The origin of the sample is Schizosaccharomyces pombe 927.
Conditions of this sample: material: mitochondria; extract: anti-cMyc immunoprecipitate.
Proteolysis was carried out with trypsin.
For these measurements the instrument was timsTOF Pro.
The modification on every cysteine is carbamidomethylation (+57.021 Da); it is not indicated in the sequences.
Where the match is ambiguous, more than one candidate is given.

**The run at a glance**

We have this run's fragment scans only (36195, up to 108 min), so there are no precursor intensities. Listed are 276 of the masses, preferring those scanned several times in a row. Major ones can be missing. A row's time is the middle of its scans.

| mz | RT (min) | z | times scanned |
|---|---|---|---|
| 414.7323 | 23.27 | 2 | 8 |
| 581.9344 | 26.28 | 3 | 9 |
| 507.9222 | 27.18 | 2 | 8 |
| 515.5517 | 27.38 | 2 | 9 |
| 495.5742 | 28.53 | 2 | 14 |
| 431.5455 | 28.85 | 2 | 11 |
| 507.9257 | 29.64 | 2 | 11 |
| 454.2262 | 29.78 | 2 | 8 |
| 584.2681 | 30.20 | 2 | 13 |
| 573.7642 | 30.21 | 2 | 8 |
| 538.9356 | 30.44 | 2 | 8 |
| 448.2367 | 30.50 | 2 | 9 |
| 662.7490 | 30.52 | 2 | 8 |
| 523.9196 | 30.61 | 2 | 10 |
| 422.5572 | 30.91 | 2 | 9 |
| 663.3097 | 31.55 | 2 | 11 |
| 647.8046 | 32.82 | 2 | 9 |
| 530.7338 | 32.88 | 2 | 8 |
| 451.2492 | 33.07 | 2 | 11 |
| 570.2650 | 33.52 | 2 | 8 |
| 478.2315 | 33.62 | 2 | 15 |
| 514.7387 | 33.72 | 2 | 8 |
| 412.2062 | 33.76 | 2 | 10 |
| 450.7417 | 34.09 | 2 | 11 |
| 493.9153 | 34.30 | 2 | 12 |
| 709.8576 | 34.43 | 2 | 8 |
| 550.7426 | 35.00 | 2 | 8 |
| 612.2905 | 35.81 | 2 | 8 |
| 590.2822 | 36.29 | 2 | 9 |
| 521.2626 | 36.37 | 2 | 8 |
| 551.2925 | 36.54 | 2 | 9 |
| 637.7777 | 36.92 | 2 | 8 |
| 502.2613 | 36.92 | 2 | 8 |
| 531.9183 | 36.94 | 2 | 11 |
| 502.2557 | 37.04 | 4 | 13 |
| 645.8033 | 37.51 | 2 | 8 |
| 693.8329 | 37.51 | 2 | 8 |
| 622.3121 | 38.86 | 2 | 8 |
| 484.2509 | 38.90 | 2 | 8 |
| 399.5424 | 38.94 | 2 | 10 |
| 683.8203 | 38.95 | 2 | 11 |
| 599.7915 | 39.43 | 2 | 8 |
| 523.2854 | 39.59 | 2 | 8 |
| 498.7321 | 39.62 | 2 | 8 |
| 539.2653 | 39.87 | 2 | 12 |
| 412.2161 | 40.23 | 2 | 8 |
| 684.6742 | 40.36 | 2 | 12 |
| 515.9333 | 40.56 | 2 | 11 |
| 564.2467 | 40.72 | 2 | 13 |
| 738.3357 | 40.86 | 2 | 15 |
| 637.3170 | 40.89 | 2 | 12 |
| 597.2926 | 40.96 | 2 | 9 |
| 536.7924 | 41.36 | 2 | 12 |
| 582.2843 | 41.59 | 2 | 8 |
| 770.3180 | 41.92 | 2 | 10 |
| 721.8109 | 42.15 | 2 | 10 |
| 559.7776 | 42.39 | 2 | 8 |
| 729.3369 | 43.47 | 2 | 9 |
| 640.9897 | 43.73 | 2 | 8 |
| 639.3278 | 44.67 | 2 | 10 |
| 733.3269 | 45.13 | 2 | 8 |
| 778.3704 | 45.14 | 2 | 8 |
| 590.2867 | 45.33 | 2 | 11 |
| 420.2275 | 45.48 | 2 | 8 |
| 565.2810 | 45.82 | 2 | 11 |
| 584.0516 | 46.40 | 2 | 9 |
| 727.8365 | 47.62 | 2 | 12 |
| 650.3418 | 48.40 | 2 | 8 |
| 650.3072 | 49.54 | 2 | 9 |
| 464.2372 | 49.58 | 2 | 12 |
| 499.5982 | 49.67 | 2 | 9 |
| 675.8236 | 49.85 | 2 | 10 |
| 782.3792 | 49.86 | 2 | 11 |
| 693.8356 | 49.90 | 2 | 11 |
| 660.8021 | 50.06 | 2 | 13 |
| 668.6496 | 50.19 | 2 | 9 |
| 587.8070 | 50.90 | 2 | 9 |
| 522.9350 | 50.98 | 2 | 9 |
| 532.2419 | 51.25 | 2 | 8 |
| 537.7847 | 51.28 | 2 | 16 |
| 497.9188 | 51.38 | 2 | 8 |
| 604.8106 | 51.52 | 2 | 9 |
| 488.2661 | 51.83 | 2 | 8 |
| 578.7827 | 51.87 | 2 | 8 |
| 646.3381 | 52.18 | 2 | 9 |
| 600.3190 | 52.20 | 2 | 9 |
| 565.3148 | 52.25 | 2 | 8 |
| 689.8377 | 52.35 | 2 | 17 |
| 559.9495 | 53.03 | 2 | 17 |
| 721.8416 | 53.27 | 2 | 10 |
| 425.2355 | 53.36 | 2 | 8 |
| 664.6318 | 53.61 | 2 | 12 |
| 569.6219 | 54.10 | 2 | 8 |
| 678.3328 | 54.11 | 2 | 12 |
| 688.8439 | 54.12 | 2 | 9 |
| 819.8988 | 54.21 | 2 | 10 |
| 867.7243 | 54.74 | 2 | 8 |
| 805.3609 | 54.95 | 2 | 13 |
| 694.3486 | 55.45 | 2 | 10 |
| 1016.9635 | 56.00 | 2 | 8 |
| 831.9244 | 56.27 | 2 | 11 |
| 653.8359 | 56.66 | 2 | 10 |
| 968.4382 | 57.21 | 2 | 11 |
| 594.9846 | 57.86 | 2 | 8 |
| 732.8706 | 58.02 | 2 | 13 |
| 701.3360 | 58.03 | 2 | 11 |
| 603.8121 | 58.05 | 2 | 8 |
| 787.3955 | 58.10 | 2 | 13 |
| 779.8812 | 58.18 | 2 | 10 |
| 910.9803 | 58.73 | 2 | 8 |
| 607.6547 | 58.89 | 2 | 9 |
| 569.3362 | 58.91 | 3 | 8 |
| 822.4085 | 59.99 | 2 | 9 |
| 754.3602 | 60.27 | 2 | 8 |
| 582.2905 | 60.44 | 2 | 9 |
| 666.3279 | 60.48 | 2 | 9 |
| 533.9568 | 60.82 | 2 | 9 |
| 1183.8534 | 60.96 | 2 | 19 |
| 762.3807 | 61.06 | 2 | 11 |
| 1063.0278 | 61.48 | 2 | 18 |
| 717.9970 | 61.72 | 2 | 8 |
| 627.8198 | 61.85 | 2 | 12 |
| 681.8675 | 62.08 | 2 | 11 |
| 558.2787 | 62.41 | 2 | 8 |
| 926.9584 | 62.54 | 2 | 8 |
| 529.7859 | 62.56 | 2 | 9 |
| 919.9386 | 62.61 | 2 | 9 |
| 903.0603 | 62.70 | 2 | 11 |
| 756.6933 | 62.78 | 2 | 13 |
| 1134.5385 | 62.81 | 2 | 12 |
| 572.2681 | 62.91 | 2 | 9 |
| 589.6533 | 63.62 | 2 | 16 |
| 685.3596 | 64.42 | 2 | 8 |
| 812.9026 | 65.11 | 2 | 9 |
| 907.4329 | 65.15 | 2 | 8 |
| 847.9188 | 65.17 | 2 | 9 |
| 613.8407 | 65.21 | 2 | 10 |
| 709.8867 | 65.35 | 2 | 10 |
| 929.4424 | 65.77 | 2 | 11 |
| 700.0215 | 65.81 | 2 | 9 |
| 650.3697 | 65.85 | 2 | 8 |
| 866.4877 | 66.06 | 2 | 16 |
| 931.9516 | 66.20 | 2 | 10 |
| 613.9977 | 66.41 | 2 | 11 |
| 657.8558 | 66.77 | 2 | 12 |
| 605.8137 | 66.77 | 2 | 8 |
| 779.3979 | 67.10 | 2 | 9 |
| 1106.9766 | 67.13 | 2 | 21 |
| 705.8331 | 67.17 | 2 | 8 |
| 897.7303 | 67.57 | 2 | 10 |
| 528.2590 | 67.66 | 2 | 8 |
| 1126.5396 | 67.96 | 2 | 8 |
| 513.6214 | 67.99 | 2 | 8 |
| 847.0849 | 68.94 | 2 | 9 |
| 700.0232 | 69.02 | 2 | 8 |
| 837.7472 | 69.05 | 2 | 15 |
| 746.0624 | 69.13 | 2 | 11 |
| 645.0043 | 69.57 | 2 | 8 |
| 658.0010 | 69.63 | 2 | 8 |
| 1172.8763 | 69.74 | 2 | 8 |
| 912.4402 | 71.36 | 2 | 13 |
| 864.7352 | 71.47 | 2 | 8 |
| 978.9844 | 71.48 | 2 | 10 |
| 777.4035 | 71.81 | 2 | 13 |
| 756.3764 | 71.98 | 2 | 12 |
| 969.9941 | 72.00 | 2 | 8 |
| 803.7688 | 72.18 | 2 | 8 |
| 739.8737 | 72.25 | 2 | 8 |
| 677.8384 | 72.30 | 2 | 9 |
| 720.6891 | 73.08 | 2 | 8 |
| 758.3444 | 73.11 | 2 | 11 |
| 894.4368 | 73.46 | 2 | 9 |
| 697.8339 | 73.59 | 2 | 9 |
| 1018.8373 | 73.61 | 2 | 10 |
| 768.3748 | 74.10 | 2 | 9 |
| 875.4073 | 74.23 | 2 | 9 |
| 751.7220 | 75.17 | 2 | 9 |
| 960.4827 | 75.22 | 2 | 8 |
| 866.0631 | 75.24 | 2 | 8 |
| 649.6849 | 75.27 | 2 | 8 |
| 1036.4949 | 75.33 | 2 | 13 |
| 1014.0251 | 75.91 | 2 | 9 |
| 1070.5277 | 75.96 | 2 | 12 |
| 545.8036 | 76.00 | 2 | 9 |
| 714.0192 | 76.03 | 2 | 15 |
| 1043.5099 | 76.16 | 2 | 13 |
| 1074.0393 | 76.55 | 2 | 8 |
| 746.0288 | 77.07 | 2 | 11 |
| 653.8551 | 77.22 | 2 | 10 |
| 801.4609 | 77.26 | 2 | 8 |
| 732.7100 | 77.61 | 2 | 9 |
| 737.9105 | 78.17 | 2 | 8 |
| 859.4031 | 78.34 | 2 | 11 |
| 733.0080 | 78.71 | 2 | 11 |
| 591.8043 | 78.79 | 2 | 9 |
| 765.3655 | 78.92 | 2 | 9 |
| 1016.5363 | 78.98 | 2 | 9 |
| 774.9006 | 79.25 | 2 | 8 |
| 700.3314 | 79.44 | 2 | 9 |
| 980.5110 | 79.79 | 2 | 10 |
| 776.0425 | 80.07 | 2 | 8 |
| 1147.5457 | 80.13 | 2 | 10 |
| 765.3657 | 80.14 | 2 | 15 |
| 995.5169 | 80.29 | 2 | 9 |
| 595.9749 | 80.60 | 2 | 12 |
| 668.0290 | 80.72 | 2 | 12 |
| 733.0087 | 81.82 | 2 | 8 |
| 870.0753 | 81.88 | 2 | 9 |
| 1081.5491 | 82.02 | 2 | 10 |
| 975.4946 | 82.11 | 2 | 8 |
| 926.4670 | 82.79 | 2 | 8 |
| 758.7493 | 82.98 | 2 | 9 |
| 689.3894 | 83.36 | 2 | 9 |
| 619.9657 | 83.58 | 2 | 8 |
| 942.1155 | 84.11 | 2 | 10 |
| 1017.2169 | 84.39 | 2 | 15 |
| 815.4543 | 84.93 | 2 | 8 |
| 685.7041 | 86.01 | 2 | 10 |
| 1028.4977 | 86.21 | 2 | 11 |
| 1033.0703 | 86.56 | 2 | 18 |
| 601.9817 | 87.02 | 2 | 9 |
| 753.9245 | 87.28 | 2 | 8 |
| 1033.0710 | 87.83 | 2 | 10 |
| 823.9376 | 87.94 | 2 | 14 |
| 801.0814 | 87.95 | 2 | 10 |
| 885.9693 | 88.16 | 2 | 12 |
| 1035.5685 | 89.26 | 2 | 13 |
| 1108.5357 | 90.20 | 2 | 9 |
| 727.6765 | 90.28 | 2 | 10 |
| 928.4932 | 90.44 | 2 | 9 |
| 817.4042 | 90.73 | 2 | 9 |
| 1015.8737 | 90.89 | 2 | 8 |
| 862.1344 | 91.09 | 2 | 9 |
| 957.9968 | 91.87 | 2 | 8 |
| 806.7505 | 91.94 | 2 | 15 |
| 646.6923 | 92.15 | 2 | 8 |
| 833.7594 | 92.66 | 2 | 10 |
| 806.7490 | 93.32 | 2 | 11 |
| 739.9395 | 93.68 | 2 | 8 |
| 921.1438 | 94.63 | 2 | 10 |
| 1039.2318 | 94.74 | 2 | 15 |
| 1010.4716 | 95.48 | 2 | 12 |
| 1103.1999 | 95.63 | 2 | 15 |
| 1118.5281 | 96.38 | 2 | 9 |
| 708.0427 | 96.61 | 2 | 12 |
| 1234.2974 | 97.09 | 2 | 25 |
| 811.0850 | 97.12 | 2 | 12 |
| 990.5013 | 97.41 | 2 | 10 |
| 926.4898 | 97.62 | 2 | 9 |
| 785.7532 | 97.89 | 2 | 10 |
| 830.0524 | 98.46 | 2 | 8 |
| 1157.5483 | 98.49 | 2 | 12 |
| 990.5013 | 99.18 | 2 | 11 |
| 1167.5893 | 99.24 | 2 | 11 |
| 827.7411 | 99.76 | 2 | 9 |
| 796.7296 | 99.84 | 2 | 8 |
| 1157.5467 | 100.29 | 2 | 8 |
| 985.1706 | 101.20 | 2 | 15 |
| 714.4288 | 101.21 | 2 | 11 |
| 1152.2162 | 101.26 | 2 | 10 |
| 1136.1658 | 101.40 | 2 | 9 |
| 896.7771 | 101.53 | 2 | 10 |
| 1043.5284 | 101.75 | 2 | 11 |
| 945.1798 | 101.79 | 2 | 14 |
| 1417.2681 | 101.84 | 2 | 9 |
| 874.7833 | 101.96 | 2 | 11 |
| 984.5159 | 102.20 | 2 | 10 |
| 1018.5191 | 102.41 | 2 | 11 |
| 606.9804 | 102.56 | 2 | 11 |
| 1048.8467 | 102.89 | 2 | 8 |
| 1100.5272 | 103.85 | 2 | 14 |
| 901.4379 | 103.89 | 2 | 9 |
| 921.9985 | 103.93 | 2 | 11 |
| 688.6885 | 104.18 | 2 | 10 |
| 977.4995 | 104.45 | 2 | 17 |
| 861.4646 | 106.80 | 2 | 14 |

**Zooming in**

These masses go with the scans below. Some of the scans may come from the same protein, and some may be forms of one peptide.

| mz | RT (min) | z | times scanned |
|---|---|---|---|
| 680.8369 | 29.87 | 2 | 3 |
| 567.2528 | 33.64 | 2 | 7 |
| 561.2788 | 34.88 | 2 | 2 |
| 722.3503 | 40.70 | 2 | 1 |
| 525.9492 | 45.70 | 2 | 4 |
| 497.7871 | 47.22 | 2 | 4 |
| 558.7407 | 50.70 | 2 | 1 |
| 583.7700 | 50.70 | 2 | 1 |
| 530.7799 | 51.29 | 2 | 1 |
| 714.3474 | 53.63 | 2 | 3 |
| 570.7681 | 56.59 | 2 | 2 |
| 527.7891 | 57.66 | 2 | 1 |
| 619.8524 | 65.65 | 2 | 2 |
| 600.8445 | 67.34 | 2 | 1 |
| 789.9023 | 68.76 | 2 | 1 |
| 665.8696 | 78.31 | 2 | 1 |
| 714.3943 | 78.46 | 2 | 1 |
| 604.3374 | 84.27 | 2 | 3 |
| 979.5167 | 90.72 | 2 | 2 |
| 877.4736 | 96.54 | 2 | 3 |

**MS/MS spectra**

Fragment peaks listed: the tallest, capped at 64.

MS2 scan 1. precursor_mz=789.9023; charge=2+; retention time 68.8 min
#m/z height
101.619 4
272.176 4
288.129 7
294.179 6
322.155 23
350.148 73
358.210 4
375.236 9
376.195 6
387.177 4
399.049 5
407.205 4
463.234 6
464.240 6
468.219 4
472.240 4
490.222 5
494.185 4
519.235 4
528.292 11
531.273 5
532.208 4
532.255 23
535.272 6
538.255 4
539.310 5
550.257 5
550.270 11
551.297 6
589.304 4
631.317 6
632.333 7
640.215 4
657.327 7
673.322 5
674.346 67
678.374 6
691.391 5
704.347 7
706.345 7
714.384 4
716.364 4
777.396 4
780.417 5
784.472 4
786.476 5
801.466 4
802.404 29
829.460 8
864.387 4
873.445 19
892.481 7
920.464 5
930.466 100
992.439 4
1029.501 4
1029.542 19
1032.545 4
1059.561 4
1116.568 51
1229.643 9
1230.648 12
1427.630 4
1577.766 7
Peptide: YWISVGAQPSDTVR
Probability: 99%
Next best: nothing close
Source protein: Small ribosomal subunit protein bS16m (mrps16, O43020)
Ion assignments:
mz,ion
322.155,a2
350.148,b2
358.210,y3-NH3
375.236,y3
463.234,b3
532.255,b4-H2O
550.270,b4
631.317,b5-H2O
657.327,y6-NH3
674.346,y6
706.345,b6
777.396,b7
802.404,y7
873.445,y8
930.466,y9
1029.542,y10
1116.568,y11
1229.643,y12
1230.648,y12 iso1

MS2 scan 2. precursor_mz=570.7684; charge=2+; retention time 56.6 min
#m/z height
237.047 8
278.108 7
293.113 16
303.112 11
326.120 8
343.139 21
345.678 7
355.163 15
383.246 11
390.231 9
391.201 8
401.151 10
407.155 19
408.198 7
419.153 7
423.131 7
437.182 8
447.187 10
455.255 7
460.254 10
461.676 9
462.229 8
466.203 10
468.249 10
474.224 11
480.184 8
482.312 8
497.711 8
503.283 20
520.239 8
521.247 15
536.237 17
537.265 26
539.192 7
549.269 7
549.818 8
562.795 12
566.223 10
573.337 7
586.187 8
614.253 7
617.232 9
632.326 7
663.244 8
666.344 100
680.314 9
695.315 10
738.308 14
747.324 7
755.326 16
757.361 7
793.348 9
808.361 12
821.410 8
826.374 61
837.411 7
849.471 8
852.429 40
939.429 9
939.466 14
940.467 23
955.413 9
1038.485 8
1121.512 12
Peptide: NSSWYENLK
Probability: 99%
Next best: nothing close
Source protein: Tyrosine--tRNA ligase, mitochondrial (msy1, O74890)
Ion assignments:
mz,ion
407.155,YEN internal
437.182,SWY internal
503.283,y4
520.239,YENL internal
566.223,SWYE internal
666.344,y5
852.429,y6
939.466,y7

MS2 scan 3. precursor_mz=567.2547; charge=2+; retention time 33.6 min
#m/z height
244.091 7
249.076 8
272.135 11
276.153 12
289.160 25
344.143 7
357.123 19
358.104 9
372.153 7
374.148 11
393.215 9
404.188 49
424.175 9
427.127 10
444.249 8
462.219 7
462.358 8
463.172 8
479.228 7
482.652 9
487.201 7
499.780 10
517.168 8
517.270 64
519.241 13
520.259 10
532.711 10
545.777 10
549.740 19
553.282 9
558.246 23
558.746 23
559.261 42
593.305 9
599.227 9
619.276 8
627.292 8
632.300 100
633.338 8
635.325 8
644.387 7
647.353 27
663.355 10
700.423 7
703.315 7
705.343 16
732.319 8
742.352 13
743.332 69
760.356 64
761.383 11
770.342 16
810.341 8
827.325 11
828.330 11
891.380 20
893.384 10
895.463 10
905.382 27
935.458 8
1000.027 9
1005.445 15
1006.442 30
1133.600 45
Peptide: QNMQDLDNR
Probability: 99%
Next best: nothing close
Source protein: Protein yop1 (yop1, Q9UU91)
Ion assignments:
mz,ion
244.091,QD internal
272.135,y2-NH3
289.160,y2
344.143,DLD internal
357.123,b3-NH3
374.148,b3
404.188,y3
517.270,y4
558.246,prec-H2O++
558.746,prec-NH3++
599.227,b5-H2O
632.300,y5
742.352,y6-H2O
743.332,y6-NH3
760.356,y6
827.325,b7-H2O
828.330,b7-NH3
1005.445,y8

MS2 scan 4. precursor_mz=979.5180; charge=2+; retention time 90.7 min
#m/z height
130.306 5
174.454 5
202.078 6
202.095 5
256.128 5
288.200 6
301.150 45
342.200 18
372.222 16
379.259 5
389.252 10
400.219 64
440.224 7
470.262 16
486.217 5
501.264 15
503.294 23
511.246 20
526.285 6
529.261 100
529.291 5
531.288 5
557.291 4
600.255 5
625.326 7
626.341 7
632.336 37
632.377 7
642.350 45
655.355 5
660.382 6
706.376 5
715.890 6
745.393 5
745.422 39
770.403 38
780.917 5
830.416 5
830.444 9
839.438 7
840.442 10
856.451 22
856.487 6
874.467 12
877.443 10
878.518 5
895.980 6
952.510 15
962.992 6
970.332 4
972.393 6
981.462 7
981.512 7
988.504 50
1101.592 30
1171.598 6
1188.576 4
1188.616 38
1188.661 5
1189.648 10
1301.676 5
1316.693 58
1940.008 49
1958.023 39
Peptide: no reliable match

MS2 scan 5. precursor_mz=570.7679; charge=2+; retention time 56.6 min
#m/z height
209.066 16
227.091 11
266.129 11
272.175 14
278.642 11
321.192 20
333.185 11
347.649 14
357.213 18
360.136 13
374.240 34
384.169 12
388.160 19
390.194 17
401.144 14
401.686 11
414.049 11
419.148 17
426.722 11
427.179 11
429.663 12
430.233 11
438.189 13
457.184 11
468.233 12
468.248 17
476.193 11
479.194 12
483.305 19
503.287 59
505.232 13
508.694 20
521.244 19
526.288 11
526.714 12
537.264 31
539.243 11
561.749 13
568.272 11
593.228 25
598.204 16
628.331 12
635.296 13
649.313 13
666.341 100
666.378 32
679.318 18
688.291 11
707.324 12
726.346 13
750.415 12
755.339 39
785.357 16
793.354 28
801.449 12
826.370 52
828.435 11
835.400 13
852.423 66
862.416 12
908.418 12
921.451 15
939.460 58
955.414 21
Same precursor as scan 2 and at about the same time. Shared peaks include scan 2's y4, y5, y6 and y7.
Peptide: NSSWYENLK
Probability: 99%
Next best: nothing close
Source protein: Tyrosine--tRNA ligase, mitochondrial (msy1, O74890)
Ion assignments:
mz,ion
357.213,y3-NH3
374.240,y3
426.722,y6++
457.184,b4-H2O
479.194,WYE internal
503.287,y4
505.232,y8-NH3++
649.313,y5-NH3
666.341,y5
835.400,y6-NH3
852.423,y6
921.451,y7-H2O
939.460,y7

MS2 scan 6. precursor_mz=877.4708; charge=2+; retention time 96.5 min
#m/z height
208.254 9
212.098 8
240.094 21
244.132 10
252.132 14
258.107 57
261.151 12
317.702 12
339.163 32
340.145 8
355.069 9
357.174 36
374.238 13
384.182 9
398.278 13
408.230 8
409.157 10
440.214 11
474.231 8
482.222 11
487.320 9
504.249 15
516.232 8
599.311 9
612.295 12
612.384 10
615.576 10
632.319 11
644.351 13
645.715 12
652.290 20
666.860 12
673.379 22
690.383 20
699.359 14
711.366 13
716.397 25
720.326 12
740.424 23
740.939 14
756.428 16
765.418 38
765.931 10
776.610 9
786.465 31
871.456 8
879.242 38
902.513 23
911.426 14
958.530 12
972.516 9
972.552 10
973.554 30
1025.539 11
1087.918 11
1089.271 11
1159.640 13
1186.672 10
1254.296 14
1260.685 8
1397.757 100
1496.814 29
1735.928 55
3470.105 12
Peptide: QEVPNTIADLADILNK
Probability: 99%
Next best: nothing close
Source protein: Large ribosomal subunit protein mL67 (mhr1, O60147)
Ion assignments:
mz,ion
240.094,b2-H2O
244.132,y2-NH3
258.107,b2
261.151,y2
339.163,b3-H2O
340.145,b3-NH3
357.174,b3
374.238,y3
440.214,EVPN internal
487.320,y4
612.295,PNTIAD internal
652.290,b6-NH3
673.379,y6
690.383,y13-H2O++
786.465,y7
972.516,y9
1186.672,y11
1397.757,y13
1496.814,y14

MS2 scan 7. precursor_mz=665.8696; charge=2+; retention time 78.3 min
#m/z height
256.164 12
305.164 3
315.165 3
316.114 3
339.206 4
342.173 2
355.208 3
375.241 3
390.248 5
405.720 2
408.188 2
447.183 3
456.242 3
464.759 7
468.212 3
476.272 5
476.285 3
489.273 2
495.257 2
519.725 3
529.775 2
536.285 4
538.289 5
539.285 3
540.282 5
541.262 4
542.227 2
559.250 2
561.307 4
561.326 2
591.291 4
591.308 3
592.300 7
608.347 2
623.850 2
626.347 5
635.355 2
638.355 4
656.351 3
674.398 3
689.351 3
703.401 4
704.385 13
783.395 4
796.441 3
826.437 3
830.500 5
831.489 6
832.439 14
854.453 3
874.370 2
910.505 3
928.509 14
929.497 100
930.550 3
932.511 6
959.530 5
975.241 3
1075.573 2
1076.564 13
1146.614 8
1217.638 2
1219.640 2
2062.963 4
Peptide: LAAFPQLNSLEK
Probability: 99%
Next best: nothing close
Source protein: Protein yop1 (yop1, Q9UU91)
Ion assignments:
mz,ion
256.164,b3
456.242,y8-NH3++
464.759,y8++
476.272,y4
529.775,y9-NH3++
538.289,y9++
703.401,y6
910.505,y8-H2O
928.509,y8
1075.573,y9
1146.614,y10
1217.638,y11

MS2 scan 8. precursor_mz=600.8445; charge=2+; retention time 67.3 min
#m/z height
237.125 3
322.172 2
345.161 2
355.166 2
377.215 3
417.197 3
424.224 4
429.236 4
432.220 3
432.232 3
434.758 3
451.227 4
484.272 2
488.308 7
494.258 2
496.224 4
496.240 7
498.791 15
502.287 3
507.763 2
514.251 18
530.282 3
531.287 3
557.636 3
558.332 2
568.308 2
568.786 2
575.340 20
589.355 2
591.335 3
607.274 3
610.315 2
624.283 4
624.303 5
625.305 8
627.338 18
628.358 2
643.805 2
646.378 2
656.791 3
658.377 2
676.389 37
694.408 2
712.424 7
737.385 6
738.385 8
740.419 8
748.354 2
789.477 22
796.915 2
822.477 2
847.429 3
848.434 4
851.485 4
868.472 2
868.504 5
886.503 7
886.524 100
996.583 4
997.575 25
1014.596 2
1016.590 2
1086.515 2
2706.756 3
Peptide: SVQPLTSDLLK
Probability: 99%
Next best: nothing close
Source protein: Large ribosomal subunit protein mL67 (mhr1, O60147)
Ion assignments:
mz,ion
417.197,LTSD internal
429.236,SDLL internal
434.758,y8-H2O++
488.308,y4
498.791,y9-H2O++
514.251,PLTSD internal
575.340,y5
627.338,PLTSDL internal
658.377,y6-H2O
676.389,y6
789.477,y7
886.524,y8
996.583,y9-H2O
1014.596,y9

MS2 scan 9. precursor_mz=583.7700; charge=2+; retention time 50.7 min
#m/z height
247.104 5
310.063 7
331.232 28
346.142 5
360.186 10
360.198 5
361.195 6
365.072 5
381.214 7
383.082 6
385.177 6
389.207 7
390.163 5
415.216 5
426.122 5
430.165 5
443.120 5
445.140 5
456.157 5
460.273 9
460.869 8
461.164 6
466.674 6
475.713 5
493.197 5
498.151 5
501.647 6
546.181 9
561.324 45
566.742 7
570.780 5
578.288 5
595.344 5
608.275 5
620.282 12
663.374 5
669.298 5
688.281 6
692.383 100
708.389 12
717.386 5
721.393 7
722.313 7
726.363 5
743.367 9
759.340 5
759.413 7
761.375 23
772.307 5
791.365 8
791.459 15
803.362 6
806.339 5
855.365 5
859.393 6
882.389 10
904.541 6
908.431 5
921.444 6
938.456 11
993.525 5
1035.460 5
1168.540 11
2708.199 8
Peptide: NNDDFTEIAK
Probability: 99%
Next best: nothing close
Source protein: Large ribosomal subunit protein uL24m (mrpl40, O14178)
Ion assignments:
mz,ion
331.232,y3
460.273,y4
561.324,y5
708.389,y6
938.456,y8
1035.460,y9-NH3

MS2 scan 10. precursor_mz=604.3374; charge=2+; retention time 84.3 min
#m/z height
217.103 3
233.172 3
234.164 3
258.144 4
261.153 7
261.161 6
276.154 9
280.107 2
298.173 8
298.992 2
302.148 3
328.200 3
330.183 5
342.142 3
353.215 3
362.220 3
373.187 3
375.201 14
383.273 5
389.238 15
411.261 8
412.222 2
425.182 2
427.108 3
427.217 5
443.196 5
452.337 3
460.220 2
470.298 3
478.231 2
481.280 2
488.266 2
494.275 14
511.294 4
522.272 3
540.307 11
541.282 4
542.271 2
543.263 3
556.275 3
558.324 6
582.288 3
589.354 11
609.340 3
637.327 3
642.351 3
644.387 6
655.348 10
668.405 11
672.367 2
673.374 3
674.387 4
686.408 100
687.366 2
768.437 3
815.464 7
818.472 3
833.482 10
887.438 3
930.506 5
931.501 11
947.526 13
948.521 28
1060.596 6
Peptide: FLNFPTVLEK
Probability: 99%
Next best: nothing close
Source protein: ATPase get3 (get3, Q9P7F8)
Ion assignments:
mz,ion
258.144,y2-H2O
261.161,b2
276.154,y2
298.173,PTV internal
375.201,b3
389.238,y3
411.261,PTVL internal
460.220,NFPT internal
470.298,y4-H2O
494.275,a4
522.272,b4
589.354,y5
668.405,y6-H2O
686.408,y6
815.464,y7-H2O
833.482,y7
930.506,y8-NH3
947.526,y8
1060.596,y9

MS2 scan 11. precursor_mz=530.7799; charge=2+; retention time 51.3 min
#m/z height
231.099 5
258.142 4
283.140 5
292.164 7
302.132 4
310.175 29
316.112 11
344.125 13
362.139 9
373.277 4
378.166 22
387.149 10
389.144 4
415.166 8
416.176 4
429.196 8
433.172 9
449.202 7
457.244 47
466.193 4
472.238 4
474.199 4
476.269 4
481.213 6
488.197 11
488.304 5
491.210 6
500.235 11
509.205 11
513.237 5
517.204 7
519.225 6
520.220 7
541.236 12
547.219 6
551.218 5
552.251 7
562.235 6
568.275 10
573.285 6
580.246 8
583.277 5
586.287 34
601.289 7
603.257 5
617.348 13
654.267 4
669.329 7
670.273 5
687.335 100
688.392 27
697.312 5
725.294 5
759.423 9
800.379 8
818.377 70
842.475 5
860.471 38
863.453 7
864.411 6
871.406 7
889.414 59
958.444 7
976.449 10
Peptide: AETAAEDLIK
Probability: 90%
Next best: nothing close
Source protein: Large ribosomal subunit protein uL24m (mrpl40, O14178)
Ion assignments:
mz,ion
302.132,b3
373.277,y3
488.304,y4
617.348,y5
670.273,b7-H2O
688.392,y6
759.423,y7
860.471,y8

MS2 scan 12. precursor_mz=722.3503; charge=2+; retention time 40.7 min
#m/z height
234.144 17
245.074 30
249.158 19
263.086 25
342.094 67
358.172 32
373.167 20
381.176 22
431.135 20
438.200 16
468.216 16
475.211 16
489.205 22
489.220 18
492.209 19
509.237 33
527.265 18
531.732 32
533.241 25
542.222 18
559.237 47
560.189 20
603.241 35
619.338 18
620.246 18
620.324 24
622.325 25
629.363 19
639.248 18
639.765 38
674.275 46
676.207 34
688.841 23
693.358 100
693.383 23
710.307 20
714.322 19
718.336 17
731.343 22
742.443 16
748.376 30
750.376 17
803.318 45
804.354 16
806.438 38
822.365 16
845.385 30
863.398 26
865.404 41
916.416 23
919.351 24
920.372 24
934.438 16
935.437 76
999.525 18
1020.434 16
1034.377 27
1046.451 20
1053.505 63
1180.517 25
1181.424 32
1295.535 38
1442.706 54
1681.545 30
Peptide: TTTSCSLAIQM[Oxidation]SK
Probability: 99%
Next best: nothing close
Source protein: ATPase get3 (get3, Q9P7F8)
Ion assignments:
mz,ion
234.144,y2
373.167,b4-H2O
381.176,y3
492.209,y4-NH3
509.237,y4
527.265,y9++
620.246,b6-H2O
622.325,y5
629.363,y6-CH4SO
693.358,y6
742.443,y7-CH4SO
804.354,b8-H2O
806.438,y7
822.365,b8
935.437,b9
1053.505,y9

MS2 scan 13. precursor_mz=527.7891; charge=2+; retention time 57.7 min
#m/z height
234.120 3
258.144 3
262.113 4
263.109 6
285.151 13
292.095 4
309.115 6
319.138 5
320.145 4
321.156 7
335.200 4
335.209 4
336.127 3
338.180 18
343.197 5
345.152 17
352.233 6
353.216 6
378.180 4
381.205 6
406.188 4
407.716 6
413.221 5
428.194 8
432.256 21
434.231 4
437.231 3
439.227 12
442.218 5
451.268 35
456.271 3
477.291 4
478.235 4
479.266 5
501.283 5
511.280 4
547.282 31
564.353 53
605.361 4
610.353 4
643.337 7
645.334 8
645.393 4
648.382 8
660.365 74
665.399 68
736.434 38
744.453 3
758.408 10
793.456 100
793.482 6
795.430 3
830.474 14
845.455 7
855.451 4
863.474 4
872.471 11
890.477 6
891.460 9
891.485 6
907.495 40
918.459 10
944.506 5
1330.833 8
Peptide: FNGATIIYR
Probability: 99%
Next best: nothing close
Source protein: Protein yop1 (yop1, Q9UU91)
Ion assignments:
mz,ion
234.120,a2
262.113,b2
319.138,b3
321.156,y2-NH3
338.180,y2
343.197,GATI internal
451.268,y3
564.353,y4
648.382,y5-NH3
665.399,y5
736.434,y6
793.456,y7
890.477,y8-NH3
891.485,y8-NH3 iso1
907.495,y8

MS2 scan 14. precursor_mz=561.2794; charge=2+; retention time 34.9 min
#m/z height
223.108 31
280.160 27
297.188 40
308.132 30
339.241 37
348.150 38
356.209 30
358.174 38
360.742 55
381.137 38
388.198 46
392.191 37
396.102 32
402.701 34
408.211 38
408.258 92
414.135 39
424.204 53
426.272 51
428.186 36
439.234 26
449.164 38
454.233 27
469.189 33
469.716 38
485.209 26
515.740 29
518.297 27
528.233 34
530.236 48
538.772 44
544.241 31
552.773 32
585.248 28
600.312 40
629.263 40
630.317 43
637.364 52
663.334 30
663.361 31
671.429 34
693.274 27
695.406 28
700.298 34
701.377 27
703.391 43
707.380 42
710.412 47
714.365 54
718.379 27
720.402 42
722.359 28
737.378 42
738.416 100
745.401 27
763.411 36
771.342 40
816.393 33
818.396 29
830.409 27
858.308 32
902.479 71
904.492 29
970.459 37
Peptide: KPISPNTYSD
Probability: 50%
Next best: nothing close
Source protein: Large ribosomal subunit protein uL24m (mrpl40, O14178), if the peptide is right
Ion assignments:
mz,ion
339.241,b3
408.258,b4-H2O
426.272,b4
552.773,prec-NH3++
637.364,b6
720.402,b7-H2O
738.416,b7

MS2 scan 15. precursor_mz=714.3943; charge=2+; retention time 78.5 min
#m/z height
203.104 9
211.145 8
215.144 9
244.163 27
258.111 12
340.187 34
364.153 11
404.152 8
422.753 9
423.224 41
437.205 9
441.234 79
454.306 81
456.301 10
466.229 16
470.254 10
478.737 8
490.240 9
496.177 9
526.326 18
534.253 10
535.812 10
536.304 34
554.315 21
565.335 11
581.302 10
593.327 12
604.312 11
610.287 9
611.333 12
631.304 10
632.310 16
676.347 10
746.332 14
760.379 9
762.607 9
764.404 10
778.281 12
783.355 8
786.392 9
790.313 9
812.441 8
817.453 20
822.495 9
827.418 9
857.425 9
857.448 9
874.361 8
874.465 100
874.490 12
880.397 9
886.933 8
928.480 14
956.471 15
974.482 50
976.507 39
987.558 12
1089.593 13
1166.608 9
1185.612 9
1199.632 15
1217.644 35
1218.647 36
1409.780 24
Peptide: PIETIGTFDPIPK
Probability: 99%
Next best: nothing close
Source protein: Small ribosomal subunit protein bS16m (mrps16, O43020)
Ion assignments:
mz,ion
211.145,b2
244.163,y2
340.187,b3
364.153,TFD internal
423.224,b4-H2O
441.234,b4
454.306,y4
526.326,a5
536.304,b5-H2O
554.315,b5
593.327,b6-H2O
611.333,b6
817.453,y7
857.448,y8-NH3
874.465,y8
956.471,b9-H2O
974.482,b9
987.558,y9
1166.608,b11-H2O
1199.632,y11-H2O
1217.644,y11
1218.647,y11 iso1

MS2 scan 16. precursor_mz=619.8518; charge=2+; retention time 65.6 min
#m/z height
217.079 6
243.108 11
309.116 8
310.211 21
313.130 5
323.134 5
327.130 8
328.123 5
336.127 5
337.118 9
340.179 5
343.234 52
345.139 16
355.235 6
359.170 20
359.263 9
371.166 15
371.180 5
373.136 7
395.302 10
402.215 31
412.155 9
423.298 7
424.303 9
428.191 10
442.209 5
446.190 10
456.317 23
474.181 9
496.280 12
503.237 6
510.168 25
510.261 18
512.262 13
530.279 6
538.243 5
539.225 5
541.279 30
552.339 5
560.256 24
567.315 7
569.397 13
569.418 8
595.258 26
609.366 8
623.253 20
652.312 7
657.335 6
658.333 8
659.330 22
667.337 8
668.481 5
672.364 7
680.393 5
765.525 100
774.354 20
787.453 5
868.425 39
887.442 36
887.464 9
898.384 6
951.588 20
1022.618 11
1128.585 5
Peptide: TDAGEPVLIPVK
Probability: 99%
Next best: nothing close
Source protein: Large ribosomal subunit protein uL24m (mrpl40, O14178)
Ion assignments:
mz,ion
217.079,b2
310.211,PVL internal
327.130,b4-H2O
343.234,y3
345.139,b4
373.136,DAGE internal
423.298,PVLI internal
446.190,a5
456.317,y4
474.181,b5
569.397,y5
668.481,y6
765.525,y7
951.588,y9
1022.618,y10

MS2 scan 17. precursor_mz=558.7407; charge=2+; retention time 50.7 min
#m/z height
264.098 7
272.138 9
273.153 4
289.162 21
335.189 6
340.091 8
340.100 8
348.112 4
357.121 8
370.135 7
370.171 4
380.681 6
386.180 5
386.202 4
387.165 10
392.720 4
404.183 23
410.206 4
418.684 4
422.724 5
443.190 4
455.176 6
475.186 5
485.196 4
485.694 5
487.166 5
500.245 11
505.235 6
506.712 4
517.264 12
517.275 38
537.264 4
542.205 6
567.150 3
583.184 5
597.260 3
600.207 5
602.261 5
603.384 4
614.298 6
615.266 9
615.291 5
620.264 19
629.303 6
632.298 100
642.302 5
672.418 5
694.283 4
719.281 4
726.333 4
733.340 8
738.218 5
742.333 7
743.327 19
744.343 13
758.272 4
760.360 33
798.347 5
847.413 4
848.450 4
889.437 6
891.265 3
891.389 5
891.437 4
Relative to scan 3, the neutral mass is about 17.03 Da lighter. Recurring here: scan 3's y2, y3, y4, y5 and y6. Shifted by that mass: that scan's b3 to 357.121.
Peptide: [Gln->pyro-Glu]-QNMQDLDNR
Probability: 99%
Next best: nothing close
Source protein: Protein yop1 (yop1, Q9UU91)
Ion assignments:
mz,ion
272.138,y2-NH3
289.162,y2
340.100,b3-NH3
357.121,b3
380.681,y6++
386.180,y3-H2O
387.165,y3-NH3
404.183,y3
500.245,y4-NH3
517.275,y4
583.184,b5-NH3
600.207,b5
614.298,y5-H2O
615.266,y5-NH3
632.298,y5
743.327,y6-NH3
760.360,y6
891.389,y7

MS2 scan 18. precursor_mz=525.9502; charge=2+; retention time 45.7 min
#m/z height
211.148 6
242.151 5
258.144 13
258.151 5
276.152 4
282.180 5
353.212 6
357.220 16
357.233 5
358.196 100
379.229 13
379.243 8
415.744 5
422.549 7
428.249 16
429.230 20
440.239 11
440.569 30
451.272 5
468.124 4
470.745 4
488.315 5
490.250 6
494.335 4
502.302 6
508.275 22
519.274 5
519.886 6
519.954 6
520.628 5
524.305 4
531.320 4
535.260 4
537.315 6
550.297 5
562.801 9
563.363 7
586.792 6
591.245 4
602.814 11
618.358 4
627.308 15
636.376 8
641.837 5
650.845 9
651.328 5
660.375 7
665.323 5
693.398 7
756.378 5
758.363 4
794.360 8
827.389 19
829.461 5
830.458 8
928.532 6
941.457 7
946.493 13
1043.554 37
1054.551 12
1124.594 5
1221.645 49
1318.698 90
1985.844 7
Peptide: unidentified

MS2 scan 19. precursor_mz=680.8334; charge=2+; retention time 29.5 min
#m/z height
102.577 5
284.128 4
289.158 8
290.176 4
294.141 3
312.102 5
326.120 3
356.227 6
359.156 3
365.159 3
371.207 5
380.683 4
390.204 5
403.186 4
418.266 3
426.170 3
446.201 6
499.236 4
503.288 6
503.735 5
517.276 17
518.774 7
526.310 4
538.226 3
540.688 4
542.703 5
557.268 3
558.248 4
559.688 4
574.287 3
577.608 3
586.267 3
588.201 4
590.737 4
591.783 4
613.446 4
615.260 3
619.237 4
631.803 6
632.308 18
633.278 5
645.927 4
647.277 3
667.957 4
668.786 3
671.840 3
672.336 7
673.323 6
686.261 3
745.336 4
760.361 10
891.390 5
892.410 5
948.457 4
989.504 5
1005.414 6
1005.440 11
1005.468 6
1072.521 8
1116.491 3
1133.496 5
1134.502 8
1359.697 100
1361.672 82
Relative to scan 3, this peptide measures about 227.16 Da heavier. Shared peaks include scan 3's y2, y4, y5, y6 and y8.
Peptide: VKQNMQDLDNR
Probability: 99%
Next best: nothing close
Source protein: Protein yop1 (yop1, Q9UU91)
Ion assignments:
mz,ion
289.158,y2
356.227,b3
380.683,y6++
446.201,y7++
517.276,y4
558.248,y9-H2O++
632.308,y5
671.840,prec-H2O++
760.361,y6
891.390,y7
1005.440,y8
1072.521,b9
1116.491,y9-NH3
1133.496,y9

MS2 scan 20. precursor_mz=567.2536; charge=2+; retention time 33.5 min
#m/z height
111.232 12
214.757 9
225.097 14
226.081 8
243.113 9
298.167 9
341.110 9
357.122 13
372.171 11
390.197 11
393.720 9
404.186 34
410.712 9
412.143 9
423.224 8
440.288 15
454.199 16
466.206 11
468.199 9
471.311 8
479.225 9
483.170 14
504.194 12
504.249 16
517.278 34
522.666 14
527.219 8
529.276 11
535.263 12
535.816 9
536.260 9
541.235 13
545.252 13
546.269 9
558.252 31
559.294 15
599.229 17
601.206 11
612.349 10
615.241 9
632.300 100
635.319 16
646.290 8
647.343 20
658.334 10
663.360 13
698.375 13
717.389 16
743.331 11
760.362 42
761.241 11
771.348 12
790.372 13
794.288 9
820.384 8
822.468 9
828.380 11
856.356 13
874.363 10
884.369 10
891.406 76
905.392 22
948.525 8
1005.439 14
Same precursor as scan 3 and at about the same time. The peaks in common include that scan's y3, y4, y5, y6 and y8.
Peptide: QNMQDLDNR
Probability: 99%
Next best: nothing close
Source protein: Protein yop1 (yop1, Q9UU91)
Ion assignments:
mz,ion
225.097,b2-H2O
226.081,b2-NH3
243.113,b2
357.122,b3-NH3
372.171,y6-NH3++
404.186,y3
517.278,y4
558.252,prec-H2O++
599.229,b5-H2O
632.300,y5
743.331,y6-NH3
760.362,y6
874.363,y7-NH3
891.406,y7
1005.439,y8

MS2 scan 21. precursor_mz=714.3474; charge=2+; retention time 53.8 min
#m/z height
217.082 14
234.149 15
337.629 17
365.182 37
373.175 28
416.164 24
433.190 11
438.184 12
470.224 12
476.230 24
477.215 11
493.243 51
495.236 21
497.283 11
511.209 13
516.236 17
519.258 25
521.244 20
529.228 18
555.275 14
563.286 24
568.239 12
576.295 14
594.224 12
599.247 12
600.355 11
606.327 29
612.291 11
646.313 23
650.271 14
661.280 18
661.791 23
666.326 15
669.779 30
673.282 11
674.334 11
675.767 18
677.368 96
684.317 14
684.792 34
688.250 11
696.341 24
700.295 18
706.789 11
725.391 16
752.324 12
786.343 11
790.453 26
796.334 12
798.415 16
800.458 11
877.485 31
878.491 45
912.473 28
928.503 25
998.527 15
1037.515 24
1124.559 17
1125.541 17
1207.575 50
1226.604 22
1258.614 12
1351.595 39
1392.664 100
Compared with scan 12, the neutral mass is about 16.01 Da lighter. The peaks in common include scan 12's y2. Shifted by that mass, divided by the ion's charge: scan 12's y4 to 493.243, y5 to 606.327, y6 to 677.368, y9 to 1037.515, y9++ to 519.258.
Peptide: TTTSCSLAIQMSK
Probability: 99%
Next best: nothing close
Source protein: ATPase get3 (get3, Q9P7F8)
Ion assignments:
mz,ion
234.149,y2
365.182,y3
373.175,b4-H2O
493.243,y4
519.258,y9++
606.327,y5
677.368,y6
790.453,y7
877.485,y8
1037.515,y9
1124.559,y10
1207.575,y11-H2O

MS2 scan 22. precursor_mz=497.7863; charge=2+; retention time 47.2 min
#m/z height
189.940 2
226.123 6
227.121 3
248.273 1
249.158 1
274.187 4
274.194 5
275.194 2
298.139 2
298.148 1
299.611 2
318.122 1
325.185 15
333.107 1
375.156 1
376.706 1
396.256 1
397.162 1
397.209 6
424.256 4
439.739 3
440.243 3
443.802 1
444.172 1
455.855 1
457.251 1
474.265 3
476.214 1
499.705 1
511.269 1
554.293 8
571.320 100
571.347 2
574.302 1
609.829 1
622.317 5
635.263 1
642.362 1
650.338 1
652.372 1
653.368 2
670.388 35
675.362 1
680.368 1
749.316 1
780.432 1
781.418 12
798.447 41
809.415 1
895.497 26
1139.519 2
Peptide: VPQVPAEVR
Probability: 99%
Next best: nothing close
Source protein: ATPase get3 (get3, Q9P7F8)
Ion assignments:
mz,ion
274.187,y2
298.139,PAE internal
325.185,b3
397.209,VPAE internal
424.256,b4
439.739,y8-NH3++
474.265,y4
554.293,y5-NH3
571.320,y5
622.317,PQVPAE internal
652.372,y6-H2O
653.368,y6-NH3
670.388,y6
780.432,y7-H2O
781.418,y7-NH3
798.447,y7
895.497,y8

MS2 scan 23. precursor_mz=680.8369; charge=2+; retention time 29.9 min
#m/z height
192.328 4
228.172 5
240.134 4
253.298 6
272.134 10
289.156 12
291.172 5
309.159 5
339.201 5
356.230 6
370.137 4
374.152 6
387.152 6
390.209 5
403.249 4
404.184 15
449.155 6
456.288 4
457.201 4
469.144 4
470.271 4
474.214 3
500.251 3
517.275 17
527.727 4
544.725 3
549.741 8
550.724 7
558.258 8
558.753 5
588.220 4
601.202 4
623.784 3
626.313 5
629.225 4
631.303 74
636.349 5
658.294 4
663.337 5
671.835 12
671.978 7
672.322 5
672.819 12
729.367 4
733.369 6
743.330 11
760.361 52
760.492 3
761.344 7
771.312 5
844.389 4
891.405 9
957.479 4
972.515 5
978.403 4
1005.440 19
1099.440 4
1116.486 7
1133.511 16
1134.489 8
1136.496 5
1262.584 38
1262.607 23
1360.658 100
Same precursor as scan 19 and at about the same time. The peaks in common include that scan's b3, y4, y6, y7, y8 and y9.
Peptide: VKQNMQDLDNR
Probability: 99%
Next best: nothing close
Source protein: Protein yop1 (yop1, Q9UU91)
Ion assignments:
mz,ion
228.172,b2
272.134,y2-NH3
339.201,b3-NH3
356.230,b3
374.152,QNM internal
404.184,y3
470.271,b4
500.251,y4-NH3
517.275,y4
558.258,y9-H2O++
631.303,y10++
671.835,prec-H2O++
672.322,prec-NH3++
729.367,b6
743.330,y6-NH3
760.361,y6
844.389,b7
891.405,y7
957.479,b8
1005.440,y8
1116.486,y9-NH3
1133.511,y9
1360.658,prec

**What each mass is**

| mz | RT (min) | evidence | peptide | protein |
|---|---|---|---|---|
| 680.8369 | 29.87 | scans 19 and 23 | VKQNMQDLDNR | yop1 |
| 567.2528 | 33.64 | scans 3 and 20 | QNMQDLDNR | yop1 |
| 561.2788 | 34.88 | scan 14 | KPISPNTYSD (uncertain) | mrpl40, if the peptide is right |
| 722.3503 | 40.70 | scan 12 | TTTSCSLAIQM[Oxidation]SK | get3 |
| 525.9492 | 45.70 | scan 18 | unknown | - |
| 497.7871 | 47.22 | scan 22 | VPQVPAEVR | get3 |
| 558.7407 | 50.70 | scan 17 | [Gln->pyro-Glu]-QNMQDLDNR | yop1 |
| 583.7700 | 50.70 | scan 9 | NNDDFTEIAK | mrpl40 |
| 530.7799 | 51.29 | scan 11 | AETAAEDLIK | mrpl40 |
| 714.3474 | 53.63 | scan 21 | TTTSCSLAIQMSK | get3 |
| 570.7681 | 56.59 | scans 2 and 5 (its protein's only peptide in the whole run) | NSSWYENLK | msy1 (rests on one peptide) |
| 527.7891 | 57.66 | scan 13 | FNGATIIYR | yop1 |
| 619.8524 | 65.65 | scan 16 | TDAGEPVLIPVK | mrpl40 |
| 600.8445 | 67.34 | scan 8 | SVQPLTSDLLK | mhr1 |
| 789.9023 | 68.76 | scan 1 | YWISVGAQPSDTVR | mrps16 |
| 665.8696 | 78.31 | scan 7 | LAAFPQLNSLEK | yop1 |
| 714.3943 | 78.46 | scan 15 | PIETIGTFDPIPK | mrps16 |
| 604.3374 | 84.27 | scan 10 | FLNFPTVLEK | get3 |
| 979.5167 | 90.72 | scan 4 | unknown | - |
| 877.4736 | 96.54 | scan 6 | QEVPNTIADLADILNK | mhr1 |

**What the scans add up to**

- Scans 1 and 15: 2 peptides of Small ribosomal subunit protein bS16m (mrps16, O43020). These scans cover residues 33-45 and 68-81 of its 96 residues.
- Scans 3, 7, 13, 17, 19, 20 and 23: 4 peptides of Protein yop1 (yop1, Q9UU91). These scans cover residues 7-29 and 130-138 of its 182 residues.
- Scans 6 and 8: 2 peptides of Large ribosomal subunit protein mL67 (mhr1, O60147). These scans cover residues 87-97 and 110-125 of its 175 residues.
- Scans 9, 11 and 16: 3 peptides of Large ribosomal subunit protein uL24m (mrpl40, O14178). These scans cover residues 146-157, 246-255 and 260-269 of its 279 residues. Scan 14 may belong here too.
- Scans 10, 12, 21 and 22: 3 peptides of ATPase get3 (get3, Q9P7F8). These scans cover residues 33-45, 157-166 and 297-305 of its 329 residues.